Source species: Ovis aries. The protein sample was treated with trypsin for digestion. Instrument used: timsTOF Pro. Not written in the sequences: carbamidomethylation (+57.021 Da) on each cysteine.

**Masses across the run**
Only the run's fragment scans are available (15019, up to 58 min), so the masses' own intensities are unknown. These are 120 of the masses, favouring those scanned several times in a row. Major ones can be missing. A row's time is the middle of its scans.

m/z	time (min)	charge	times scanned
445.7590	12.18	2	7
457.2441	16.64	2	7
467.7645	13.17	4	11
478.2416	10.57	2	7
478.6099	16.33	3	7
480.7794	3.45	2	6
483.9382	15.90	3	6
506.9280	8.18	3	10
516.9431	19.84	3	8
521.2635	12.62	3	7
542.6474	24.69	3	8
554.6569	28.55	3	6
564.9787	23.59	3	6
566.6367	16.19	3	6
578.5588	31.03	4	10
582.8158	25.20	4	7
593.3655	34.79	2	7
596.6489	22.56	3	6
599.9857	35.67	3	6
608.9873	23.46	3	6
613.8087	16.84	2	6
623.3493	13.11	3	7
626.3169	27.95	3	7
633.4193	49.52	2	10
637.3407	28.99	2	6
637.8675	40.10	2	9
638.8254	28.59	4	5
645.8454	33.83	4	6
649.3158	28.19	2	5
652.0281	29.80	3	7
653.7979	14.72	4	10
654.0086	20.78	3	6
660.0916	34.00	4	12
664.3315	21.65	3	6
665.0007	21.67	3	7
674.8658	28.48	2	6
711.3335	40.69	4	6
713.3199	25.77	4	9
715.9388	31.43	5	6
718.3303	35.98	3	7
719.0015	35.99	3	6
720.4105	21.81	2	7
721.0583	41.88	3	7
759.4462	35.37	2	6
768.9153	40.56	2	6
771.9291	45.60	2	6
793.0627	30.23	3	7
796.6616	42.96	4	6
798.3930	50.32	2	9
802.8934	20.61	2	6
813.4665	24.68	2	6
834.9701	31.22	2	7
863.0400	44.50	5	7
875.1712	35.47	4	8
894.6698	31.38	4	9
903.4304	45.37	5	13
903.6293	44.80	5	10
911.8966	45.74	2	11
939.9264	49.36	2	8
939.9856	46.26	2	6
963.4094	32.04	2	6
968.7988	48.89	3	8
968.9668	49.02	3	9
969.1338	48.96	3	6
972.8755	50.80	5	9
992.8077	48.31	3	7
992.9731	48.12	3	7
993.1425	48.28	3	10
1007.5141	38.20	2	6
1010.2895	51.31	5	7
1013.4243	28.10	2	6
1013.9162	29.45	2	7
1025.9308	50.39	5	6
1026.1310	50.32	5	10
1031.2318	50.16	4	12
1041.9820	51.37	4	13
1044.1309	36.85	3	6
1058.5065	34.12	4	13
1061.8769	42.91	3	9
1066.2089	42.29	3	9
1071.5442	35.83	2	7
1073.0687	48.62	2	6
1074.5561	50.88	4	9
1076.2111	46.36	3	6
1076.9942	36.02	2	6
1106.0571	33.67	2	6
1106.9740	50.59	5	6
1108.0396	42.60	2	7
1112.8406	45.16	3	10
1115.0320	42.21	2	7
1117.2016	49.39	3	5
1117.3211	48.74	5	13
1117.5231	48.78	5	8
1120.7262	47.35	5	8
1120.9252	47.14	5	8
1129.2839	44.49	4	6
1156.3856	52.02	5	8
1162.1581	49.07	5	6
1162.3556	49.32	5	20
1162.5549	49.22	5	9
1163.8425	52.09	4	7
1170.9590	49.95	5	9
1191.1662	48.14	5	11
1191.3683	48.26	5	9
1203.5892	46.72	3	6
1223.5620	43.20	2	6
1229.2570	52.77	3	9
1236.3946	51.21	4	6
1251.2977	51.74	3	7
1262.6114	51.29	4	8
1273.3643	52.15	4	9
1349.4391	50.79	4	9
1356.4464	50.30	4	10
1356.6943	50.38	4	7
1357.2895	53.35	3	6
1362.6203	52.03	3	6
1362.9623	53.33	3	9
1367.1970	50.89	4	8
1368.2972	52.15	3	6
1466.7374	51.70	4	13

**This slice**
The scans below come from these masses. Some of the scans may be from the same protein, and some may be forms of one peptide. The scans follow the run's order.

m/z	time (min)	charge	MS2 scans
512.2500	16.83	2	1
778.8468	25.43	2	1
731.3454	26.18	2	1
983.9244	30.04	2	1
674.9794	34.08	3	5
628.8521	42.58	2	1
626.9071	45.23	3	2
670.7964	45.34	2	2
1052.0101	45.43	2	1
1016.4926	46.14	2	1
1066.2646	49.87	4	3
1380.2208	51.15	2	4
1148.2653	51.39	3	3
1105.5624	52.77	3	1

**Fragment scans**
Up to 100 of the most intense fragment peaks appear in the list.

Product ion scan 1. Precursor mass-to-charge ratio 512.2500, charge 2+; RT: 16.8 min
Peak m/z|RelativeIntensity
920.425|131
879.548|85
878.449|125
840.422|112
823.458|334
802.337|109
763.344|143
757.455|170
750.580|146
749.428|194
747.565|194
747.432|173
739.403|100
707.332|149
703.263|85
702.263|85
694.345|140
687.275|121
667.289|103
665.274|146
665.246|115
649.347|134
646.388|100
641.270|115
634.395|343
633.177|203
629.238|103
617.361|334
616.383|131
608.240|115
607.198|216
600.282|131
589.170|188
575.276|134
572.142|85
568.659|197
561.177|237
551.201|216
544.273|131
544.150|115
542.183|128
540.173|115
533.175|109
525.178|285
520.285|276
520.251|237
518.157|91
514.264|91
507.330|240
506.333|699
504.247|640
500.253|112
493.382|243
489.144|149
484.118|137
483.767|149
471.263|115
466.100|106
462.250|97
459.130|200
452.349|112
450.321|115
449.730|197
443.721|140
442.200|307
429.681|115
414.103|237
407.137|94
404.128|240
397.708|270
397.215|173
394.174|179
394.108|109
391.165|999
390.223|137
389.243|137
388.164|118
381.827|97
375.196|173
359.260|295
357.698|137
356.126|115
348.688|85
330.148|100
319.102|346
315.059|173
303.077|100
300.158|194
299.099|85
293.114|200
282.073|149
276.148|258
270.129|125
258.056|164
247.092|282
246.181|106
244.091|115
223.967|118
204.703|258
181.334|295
Suggested sequence: NCDQFLVK
Match confidence: 0.90
Lower-ranked matches: none close
Fragment annotation: 246.181 y2, 258.056 b2-17, 359.260 y3, 506.333 y4, 518.157 b4, 617.361 y5-17, 634.395 y5, 665.246 b5, 749.428 y6

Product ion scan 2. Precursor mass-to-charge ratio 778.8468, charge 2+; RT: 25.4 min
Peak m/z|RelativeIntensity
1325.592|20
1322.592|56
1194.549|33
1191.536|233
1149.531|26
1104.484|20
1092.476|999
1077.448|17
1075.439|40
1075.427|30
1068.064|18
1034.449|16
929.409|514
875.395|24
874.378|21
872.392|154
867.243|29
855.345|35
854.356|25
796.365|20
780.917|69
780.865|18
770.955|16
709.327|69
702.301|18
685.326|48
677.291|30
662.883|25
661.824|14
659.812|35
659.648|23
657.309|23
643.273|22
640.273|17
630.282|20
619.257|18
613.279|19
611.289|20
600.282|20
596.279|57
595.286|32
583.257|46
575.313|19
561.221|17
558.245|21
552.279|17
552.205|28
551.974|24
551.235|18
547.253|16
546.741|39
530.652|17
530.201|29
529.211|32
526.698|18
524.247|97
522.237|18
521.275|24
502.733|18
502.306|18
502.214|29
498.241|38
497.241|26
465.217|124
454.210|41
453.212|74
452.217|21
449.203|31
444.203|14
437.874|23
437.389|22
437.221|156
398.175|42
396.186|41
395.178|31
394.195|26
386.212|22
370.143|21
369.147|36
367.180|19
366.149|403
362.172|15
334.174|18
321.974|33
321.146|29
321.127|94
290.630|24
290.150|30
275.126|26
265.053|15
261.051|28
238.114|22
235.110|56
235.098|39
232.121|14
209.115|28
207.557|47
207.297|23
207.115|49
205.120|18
Suggested sequence: YAMVYGYNAAYDR
Match confidence: 0.99
Lower-ranked matches: none close
Fragment annotation: 207.115 a2, 235.110 b2, 290.150 y2, 366.149 b3, 437.221 a4, 453.212 y3, 465.217 b4, 524.247 y4, 546.741 y9^2, 595.286 y5, 596.279 y10^2, 709.327 y6, 872.392 y7, 929.409 y8, 1075.439 y9-17, 1092.476 y9, 1104.484 b10, 1191.536 y10, 1322.592 y11

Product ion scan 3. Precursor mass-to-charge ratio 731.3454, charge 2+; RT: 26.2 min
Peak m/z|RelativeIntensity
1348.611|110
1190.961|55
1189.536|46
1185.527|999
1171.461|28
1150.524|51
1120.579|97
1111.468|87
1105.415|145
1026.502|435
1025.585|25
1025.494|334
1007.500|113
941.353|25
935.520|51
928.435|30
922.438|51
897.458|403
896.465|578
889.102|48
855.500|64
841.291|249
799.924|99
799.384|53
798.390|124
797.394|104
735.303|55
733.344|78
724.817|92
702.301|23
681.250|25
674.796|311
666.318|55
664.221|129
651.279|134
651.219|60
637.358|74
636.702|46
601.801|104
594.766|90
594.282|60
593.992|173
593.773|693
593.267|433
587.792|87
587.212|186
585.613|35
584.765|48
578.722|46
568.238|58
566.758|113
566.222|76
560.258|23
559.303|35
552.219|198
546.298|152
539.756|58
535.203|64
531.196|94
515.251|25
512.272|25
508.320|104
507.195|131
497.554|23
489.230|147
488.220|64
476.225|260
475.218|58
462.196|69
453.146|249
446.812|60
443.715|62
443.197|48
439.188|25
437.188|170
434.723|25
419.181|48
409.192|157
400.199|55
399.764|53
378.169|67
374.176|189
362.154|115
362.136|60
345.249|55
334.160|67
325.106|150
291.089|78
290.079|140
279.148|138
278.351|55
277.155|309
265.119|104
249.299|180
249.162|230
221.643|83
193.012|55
Suggested sequence: IYCEVCEYVVK
Match confidence: 0.99
Lower-ranked matches: none close
Fragment annotation: 249.162 a2, 277.155 b2, 345.249 y3, 409.192 a3, 419.181 b3-18, 437.188 b3, 453.146 int(YCE), 508.320 y4, 566.222 b4, 584.765 y9-17^2, 593.267 y9^2, 637.358 y5, 674.796 y10^2, 797.394 y6, 896.465 y7, 1007.500 y8-18, 1025.494 y8, 1185.527 y9, 1348.611 y10

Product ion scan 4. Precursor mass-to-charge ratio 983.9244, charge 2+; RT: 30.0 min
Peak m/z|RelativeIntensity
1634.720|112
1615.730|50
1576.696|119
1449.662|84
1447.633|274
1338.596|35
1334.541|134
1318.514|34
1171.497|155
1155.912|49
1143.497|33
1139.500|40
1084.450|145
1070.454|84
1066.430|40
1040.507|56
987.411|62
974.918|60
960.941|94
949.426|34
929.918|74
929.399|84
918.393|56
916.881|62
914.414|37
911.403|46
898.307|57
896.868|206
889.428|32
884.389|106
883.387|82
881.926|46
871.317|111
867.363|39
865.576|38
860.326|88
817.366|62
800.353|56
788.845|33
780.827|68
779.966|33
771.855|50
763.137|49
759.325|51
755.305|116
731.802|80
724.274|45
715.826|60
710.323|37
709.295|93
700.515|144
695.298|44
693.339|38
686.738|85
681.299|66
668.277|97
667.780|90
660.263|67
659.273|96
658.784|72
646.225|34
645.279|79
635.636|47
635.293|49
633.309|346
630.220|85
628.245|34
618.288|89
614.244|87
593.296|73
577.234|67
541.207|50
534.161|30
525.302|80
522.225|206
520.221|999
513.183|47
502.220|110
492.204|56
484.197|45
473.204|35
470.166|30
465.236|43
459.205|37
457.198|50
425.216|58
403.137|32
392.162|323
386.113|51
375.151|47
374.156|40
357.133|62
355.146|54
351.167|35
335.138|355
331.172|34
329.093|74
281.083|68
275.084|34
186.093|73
Suggested sequence: SHCQNQDLTSYIQGCGV
Match confidence: 0.99
Lower-ranked matches: none close
Fragment annotation: 275.084 int(GCG), 335.138 y3, 357.133 a3, 392.162 y4, 403.137 int(CQN), 459.205 int(IQGC), 465.236 int(LTSY), 492.204 b8^2, 513.183 b4, 520.221 y5, 577.234 b10-18^2, 633.309 y6, 659.273 b11-17^2, 667.780 b11^2, 668.277 b11^2+i, 883.387 y8, 896.868 b15^2, 916.881 b16-17^2, 974.918 parent-18^2, 1066.430 b9-18, 1084.450 b9, 1171.497 b10, 1334.541 b11, 1447.633 b12

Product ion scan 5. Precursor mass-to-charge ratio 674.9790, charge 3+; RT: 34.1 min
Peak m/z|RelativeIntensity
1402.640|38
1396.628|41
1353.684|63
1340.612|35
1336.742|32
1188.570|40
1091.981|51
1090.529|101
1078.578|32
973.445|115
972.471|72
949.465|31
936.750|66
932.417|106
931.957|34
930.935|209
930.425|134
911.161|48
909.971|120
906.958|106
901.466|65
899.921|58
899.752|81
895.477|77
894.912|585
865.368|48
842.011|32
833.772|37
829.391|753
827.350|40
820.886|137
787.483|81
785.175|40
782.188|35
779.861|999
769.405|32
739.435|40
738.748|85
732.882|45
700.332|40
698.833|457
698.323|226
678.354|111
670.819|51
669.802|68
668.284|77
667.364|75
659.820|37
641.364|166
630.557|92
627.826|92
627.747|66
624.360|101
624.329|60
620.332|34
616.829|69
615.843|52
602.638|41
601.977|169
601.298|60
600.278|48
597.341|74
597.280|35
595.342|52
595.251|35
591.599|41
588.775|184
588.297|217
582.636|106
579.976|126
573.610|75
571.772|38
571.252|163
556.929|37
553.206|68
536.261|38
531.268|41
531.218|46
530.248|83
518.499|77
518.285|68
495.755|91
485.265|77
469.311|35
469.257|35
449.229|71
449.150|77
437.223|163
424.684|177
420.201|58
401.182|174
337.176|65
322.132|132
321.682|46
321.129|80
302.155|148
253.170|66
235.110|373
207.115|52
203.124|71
Against scan 2, the neutral mass is about 466.24 Da heavier. The peaks in common include that scan's b2. Shifted by that mass, divided by the ion's charge: that scan's y9^2 to 779.861 (y12^2 here), y10^2 to 829.391 (y13^2 here).
Suggested sequence: YAMVYGYNAAYDRYFR
Match confidence: 0.99
Lower-ranked matches: none close
Fragment annotation: 207.115 a2, 235.110 b2, 302.155 int(AMV), 531.268 y8^2, 624.329 y4-17, 641.364 y4, 669.802 y10^2, 698.323 y11^2, 779.861 y12^2, 820.886 y13-17^2, 829.391 y13^2, 894.912 y14^2, 930.425 y15^2, 972.471 y7-18, 973.445 y7-17

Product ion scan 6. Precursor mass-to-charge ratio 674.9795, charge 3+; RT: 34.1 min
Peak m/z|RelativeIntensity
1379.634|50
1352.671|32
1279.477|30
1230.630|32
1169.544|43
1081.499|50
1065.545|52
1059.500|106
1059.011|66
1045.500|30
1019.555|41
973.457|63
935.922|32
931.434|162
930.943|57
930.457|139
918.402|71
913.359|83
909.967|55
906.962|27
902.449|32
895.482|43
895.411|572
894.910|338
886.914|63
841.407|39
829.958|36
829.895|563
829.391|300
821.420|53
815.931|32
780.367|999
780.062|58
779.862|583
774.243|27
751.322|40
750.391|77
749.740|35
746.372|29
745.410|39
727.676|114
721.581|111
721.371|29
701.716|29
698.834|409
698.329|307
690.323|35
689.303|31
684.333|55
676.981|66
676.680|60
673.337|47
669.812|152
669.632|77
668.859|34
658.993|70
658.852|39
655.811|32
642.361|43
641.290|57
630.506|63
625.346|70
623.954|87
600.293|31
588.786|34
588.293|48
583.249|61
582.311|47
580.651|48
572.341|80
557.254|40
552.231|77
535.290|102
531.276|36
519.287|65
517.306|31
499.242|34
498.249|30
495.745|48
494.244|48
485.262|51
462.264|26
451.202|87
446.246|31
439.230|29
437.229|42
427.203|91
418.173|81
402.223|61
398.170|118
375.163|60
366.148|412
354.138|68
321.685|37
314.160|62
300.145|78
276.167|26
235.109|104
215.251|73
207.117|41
Same precursor as scan 5 and at about the same time. Recurring here: scan 5's b2, y10^2, y11^2, y12^2, y13^2 and y14^2.
Suggested sequence: YAMVYGYNAAYDRYFR
Match confidence: 0.90
Lower-ranked matches: none close
Fragment annotation: 235.109 b2, 366.148 b3, 451.202 int(MVYG), 495.745 y7^2, 588.293 y9^2, 669.812 y10^2, 698.329 y11^2, 698.834 y11^2+i, 779.862 y12^2, 780.367 y12^2+i, 829.391 y13^2, 829.895 y13^2+i, 894.910 y14^2, 895.411 y14^2+i, 973.457 y7-17

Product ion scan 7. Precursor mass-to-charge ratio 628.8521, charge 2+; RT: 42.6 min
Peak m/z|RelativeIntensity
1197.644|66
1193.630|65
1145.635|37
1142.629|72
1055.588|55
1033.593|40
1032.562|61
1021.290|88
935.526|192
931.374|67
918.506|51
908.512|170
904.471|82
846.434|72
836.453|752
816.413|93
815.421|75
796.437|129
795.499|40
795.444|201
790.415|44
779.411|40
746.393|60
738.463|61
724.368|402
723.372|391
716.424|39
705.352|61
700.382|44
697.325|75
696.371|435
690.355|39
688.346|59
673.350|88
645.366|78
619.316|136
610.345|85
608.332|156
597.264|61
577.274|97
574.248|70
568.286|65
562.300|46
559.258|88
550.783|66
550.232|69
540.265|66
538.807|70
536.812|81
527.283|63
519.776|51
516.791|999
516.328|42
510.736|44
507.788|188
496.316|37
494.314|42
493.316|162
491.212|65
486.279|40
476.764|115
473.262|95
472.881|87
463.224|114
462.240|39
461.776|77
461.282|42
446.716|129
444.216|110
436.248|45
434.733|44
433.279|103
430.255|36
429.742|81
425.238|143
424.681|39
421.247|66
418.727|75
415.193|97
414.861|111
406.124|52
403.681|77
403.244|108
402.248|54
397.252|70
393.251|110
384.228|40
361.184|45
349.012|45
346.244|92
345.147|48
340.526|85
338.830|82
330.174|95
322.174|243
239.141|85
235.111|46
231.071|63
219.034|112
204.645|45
Suggested sequence: (-17.03)-QLPVLDDFKAK
Match confidence: 0.99
Lower-ranked matches: none close
Fragment annotation: 322.174 b3, 346.244 y3, 393.251 a4, 418.727 y7^2, 421.247 b4, 425.238 int(PVLD), 491.212 int(LDDF), 493.316 y4, 507.788 y9-18^2, 516.328 b5-18, 516.791 y9^2, 540.265 int(PVLDD), 608.332 y5, 705.352 y6-18, 723.372 y6, 836.453 y7, 918.506 y8-17, 935.526 y8, 1032.562 y9, 1145.635 y10

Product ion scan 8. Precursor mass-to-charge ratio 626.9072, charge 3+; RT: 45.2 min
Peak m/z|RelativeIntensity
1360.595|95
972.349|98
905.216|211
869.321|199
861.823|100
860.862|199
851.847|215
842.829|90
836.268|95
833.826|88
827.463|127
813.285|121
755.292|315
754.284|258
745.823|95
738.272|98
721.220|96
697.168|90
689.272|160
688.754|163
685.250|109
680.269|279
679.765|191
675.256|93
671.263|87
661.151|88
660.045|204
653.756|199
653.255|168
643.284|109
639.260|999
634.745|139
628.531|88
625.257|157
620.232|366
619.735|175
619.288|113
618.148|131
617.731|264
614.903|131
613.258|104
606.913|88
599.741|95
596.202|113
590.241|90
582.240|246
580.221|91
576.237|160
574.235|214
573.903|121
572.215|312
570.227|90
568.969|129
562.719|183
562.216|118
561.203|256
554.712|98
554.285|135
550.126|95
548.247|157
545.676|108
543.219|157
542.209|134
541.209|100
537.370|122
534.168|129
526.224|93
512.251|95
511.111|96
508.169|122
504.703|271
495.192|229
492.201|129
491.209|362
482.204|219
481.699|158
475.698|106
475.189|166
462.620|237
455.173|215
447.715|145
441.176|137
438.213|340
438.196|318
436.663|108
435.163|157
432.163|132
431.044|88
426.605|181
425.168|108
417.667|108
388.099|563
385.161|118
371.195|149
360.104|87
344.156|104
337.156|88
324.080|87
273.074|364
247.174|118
Suggested sequence: DAETTMGNENYGCTCR
Match confidence: 0.60
Lower-ranked matches: something else 0.40
Fragment annotation: 653.255 y5

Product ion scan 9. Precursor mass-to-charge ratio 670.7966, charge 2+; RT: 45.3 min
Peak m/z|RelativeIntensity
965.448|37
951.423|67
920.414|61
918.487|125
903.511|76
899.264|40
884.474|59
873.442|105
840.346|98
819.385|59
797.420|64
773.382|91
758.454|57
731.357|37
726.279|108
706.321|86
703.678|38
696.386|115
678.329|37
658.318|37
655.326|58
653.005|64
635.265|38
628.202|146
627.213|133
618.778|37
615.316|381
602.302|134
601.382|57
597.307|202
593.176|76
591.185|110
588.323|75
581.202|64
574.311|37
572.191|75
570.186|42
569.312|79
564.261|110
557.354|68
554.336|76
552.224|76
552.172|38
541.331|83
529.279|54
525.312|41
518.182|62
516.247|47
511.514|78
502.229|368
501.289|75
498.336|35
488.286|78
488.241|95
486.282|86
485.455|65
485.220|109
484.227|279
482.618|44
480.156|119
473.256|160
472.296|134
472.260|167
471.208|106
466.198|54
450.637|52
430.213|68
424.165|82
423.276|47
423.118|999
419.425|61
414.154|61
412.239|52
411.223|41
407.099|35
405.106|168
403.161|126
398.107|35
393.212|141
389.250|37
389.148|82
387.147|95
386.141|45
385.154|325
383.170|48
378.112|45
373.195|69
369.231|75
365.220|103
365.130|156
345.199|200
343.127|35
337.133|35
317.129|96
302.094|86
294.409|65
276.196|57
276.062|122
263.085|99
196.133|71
Suggested sequence: EICVLVGFCDE
Match confidence: 0.99
Lower-ranked matches: none close
Fragment annotation: 263.085 y2, 365.130 int(GFC), 385.154 b3-18, 403.161 b3, 405.106 y3-18, 423.118 y3, 472.260 int(CVLV), 480.156 int(GFCD), 484.227 b4-18, 502.229 b4, 552.172 y4-18, 570.186 y4, 597.307 b5-18, 615.316 b5, 627.213 y5, 696.386 b6-18, 726.279 y6, 918.487 b8, 920.414 y8-18

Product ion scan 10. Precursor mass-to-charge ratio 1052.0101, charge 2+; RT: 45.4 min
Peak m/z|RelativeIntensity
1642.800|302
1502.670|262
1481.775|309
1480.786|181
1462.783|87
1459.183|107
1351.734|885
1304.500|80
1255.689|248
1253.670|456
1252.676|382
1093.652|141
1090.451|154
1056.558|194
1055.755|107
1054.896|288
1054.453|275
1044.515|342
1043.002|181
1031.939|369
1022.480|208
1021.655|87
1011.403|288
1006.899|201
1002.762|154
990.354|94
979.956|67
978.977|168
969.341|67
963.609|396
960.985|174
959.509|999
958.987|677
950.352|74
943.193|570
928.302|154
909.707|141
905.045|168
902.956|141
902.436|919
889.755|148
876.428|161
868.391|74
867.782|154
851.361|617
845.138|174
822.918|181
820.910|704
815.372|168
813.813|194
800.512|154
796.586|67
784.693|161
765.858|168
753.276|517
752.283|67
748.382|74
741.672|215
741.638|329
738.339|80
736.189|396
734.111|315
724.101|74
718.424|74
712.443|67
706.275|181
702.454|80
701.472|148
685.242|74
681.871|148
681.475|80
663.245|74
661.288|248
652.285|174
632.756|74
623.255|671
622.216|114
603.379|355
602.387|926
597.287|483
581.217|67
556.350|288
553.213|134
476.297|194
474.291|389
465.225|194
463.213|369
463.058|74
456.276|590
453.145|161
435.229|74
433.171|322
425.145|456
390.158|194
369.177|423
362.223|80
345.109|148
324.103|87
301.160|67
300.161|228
Suggested sequence: ADIYCEVCEYVVKEVVK
Match confidence: 0.99
Lower-ranked matches: none close
Fragment annotation: 300.161 b3, 435.229 a4, 453.145 int(YCE), 456.276 y4-18, 463.213 b4, 474.291 y4, 602.387 y5, 623.255 b5, 752.283 b6, 800.512 y7, 815.372 b13^2, 820.910 y13^2, 851.361 b7, 902.436 y14^2, 958.987 y15^2, 978.977 b16^2, 1011.403 b8, 1043.002 parent-18^2, 1252.676 y10, 1253.670 y10+i, 1351.734 y11, 1462.783 y12-18, 1480.786 y12

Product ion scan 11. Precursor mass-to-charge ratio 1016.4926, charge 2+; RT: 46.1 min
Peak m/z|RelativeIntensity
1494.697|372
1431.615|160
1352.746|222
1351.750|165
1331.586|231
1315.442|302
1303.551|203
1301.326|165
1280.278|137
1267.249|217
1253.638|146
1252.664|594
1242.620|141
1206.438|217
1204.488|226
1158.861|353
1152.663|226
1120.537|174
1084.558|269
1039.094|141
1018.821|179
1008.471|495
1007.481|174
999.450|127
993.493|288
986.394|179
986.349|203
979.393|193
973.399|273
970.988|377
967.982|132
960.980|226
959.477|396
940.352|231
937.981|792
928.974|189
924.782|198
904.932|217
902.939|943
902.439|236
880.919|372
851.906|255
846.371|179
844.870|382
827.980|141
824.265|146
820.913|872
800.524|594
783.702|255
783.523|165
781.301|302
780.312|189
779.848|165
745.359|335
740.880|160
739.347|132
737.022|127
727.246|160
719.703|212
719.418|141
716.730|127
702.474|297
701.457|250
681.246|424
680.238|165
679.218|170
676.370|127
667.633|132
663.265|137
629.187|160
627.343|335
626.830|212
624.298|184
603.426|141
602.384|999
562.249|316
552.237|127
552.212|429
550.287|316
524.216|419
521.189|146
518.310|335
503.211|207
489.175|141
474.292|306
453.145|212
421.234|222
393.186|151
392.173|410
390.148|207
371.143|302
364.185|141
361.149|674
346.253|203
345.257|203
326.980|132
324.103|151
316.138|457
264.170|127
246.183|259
Compared with scan 10, the neutral mass is about 71.03 Da lighter. Recurring here: scan 10's y4, y5, y7, y10, y11, y13^2 and y14^2. Shifted by that mass, divided by the ion's charge: scan 10's b5 to 552.212 (b4 here), b6 to 681.246 (b5 here), b7 to 780.312 (b6 here), b8 to 940.352 (b7 here), b13^2 to 779.848 (b12^2 here).
Suggested sequence: DIYCEVCEYVVKEVVK
Match confidence: 0.99
Lower-ranked matches: none close
Fragment annotation: 246.183 y2, 364.185 a3, 453.145 int(YCE), 474.292 y4, 524.216 a4, 552.212 b4, 602.384 y5, 626.830 y10^2, 676.370 y11^2, 681.246 b5, 701.457 y6, 740.880 y12^2, 779.848 b12^2, 780.312 b6, 800.524 y7, 820.913 y13^2, 902.439 y14^2, 940.352 b7, 1007.481 parent-18^2, 1252.664 y10, 1351.750 y11, 1352.746 y11+i

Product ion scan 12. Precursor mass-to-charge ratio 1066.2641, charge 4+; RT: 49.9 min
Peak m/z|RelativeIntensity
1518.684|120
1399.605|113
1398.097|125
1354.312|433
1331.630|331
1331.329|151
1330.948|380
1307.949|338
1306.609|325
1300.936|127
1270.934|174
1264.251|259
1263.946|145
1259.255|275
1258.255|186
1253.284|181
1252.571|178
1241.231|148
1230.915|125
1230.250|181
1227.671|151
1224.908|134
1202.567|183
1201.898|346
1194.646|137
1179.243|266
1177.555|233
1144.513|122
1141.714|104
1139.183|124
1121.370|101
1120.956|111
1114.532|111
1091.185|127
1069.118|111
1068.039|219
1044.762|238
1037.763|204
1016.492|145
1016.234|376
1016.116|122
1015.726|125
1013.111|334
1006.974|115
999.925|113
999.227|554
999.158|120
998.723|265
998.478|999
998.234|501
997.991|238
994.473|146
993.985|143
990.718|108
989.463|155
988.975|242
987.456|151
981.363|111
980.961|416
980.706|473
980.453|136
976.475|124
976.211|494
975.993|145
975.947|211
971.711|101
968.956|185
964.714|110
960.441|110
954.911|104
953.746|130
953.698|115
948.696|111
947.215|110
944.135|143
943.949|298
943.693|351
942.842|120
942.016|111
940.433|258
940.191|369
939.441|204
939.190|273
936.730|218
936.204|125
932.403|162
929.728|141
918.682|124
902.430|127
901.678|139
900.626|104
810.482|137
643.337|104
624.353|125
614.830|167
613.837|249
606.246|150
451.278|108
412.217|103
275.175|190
Suggested sequence: no peptide assigned

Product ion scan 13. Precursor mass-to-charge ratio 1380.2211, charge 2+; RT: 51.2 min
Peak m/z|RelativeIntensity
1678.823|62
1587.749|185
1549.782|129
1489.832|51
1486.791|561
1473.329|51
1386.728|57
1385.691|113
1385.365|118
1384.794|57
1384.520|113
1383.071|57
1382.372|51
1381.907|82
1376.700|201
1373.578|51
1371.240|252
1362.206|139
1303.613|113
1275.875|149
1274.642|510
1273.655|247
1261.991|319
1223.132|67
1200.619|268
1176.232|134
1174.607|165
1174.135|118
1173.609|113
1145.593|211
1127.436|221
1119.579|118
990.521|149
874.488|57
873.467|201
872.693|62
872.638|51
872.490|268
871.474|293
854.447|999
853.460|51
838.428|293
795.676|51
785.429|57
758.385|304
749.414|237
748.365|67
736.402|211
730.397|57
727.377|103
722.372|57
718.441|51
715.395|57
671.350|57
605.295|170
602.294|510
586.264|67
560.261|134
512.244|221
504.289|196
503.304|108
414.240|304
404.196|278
Suggested sequence: SNLVGMGVIPLEYLPGESADTLGLTGR
Match confidence: 0.90
Lower-ranked matches: none close
Fragment annotation: 414.240 b4, 602.294 b6, 758.385 b8, 853.460 b9-18, 854.447 b9-17, 871.474 b9, 990.521 y10, 1119.579 y11, 1173.609 y23^2, 1223.132 y24^2, 1273.655 y13, 1386.728 y14, 1486.791 b14, 1549.782 y15, 1678.823 y16

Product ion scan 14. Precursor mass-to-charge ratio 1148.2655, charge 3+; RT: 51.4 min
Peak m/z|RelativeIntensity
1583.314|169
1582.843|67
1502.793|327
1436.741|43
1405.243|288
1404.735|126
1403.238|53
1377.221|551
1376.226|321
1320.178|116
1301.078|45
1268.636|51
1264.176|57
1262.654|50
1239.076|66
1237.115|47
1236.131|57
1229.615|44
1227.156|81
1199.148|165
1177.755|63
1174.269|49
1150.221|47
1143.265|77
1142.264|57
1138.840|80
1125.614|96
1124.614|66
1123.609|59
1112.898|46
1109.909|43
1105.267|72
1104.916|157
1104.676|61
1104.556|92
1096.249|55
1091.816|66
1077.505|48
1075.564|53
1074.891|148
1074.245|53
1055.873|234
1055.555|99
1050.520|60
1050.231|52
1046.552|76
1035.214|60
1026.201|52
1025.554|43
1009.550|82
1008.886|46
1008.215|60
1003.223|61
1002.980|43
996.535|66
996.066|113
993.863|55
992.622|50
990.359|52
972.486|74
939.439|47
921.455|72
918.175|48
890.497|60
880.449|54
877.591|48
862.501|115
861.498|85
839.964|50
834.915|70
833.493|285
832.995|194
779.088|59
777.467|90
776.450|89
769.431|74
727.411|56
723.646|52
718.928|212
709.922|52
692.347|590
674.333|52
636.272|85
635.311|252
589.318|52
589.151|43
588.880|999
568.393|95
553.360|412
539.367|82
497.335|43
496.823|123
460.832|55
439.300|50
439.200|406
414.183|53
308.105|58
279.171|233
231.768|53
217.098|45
Suggested sequence: KAVRLPIVDIAPYDIGGPDQEFGADIGPVCFL
Match confidence: 0.90
Lower-ranked matches: none close
Fragment annotation: 279.171 y2, 308.105 int(CF), 414.183 int(GPVC), 439.200 y3, 439.300 b8^2, 496.823 b9^2, 553.360 b10^2, 568.393 b5, 588.880 b11^2, 635.311 y5, 692.347 y6, 709.922 b13-18^2, 718.928 b13^2, 776.450 b14^2, 832.995 b15^2, 833.493 b15^2+i, 861.498 b16^2, 877.591 b8, 992.622 b9, 996.066 b19^2, 1124.614 b21^2, 1142.264 parent-18^3, 1376.226 b26^2, 1404.735 b27^2, 1405.243 b27^2+i, 1502.793 b29^2

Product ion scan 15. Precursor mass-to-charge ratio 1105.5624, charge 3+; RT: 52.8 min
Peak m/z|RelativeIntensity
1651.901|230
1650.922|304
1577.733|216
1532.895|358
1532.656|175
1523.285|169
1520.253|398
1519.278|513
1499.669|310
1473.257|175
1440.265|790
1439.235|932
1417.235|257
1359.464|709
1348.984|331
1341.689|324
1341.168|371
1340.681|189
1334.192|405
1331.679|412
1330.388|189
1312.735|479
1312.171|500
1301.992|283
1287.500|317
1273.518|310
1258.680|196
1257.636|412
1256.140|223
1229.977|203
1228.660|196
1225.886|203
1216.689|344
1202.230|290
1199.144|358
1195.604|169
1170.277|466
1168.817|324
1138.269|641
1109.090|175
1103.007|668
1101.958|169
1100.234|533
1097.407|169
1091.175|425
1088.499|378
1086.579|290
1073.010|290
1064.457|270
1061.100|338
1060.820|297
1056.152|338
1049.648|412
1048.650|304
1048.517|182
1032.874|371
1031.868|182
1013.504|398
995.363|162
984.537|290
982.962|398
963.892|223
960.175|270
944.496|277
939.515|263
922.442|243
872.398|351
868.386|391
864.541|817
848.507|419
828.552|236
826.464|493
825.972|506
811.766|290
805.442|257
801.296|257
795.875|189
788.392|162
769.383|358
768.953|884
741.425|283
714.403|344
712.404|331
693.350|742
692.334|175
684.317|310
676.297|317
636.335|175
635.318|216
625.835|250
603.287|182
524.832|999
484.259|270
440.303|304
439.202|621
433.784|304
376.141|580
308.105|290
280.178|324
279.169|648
Compared with scan 14, the neutral mass is about 128.11 Da lighter. Recurring here: scan 14's y2, y3, y5 and y6. Shifted by that mass, divided by the ion's charge: scan 14's b11^2 to 524.832 (b10^2 here), b14^2 to 712.404 (b13^2 here), b15^2 to 768.953 (b14^2 here), b26^2 to 1312.171 (b25^2 here), b27^2 to 1340.681 (b26^2 here).
Suggested sequence: AVRLPIVDIAPYDIGGPDQEFGADIGPVCFL
Match confidence: 0.90
Lower-ranked matches: none close
Fragment annotation: 279.169 y2, 439.202 y3, 440.303 b4, 524.832 b10^2, 635.318 y5, 692.334 y6, 712.404 b13^2, 768.953 b14^2, 805.442 y7, 825.972 b16^2, 864.541 b8, 1048.517 y10, 1048.650 b10, 1195.604 y11, 1312.171 b25^2, 1331.679 b26-18^2, 1340.681 b26^2, 1650.922 b16

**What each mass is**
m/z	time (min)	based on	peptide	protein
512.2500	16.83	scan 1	NCDQFLVK	Cytoplasmic aconitate hydratase (A0A836AM81)
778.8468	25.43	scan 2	YAMVYGYNAAYDR	Matrix Gla protein (A0A6P3EB73)
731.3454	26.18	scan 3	IYCEVCEYVVK	Prosaposin (A0A835ZK16)
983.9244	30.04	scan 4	SHCQNQDLTSYIQGCGV	Lysozyme C, kidney isozyme (P80190)
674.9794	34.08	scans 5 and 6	YAMVYGYNAAYDRYFR	Matrix Gla protein (A0A6P3EB73)
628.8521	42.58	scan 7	(-17.03)-QLPVLDDFKAK	SERPIND1
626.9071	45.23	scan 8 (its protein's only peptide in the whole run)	DAETTMGNENYGCTCR (uncertain)	ZNF75D, if the peptide is right (rests on one peptide)
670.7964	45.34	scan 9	EICVLVGFCDE	Prosaposin (A0A835ZK16)
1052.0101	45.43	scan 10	ADIYCEVCEYVVKEVVK	Prosaposin (A0A835ZK16)
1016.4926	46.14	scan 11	DIYCEVCEYVVKEVVK	Prosaposin (A0A835ZK16)
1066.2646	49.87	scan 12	unlabelled	-
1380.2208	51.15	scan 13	SNLVGMGVIPLEYLPGESADTLGLTGR	Cytoplasmic aconitate hydratase (A0A836AM81)
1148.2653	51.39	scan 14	KAVRLPIVDIAPYDIGGPDQEFGADIGPVCFL	COL3A1
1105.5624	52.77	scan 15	AVRLPIVDIAPYDIGGPDQEFGADIGPVCFL	COL3A1

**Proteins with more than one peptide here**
- Scans 1 and 13: 2 peptides of Cytoplasmic aconitate hydratase (JEQ12_009311, A0A836AM81). These scans cover residues 79-86 and 836-862 of its 919 residues.
- Scans 2, 5 and 6: 2 peptides of Matrix Gla protein (JEQ12_014911, A0A6P3EB73). These scans cover residues 82-97 of its 103 residues.
- Scans 3, 9, 10 and 11: 4 peptides of Prosaposin (JEQ12_012959, A0A835ZK16). These scans cover residues 264-274 and 312-328 of its 525 residues.
- Scans 14 and 15: 2 peptides of Collagen type III alpha 1 chain (COL3A1, A0AC11BLP1). These scans cover residues 1436-1467 of its 1467 residues.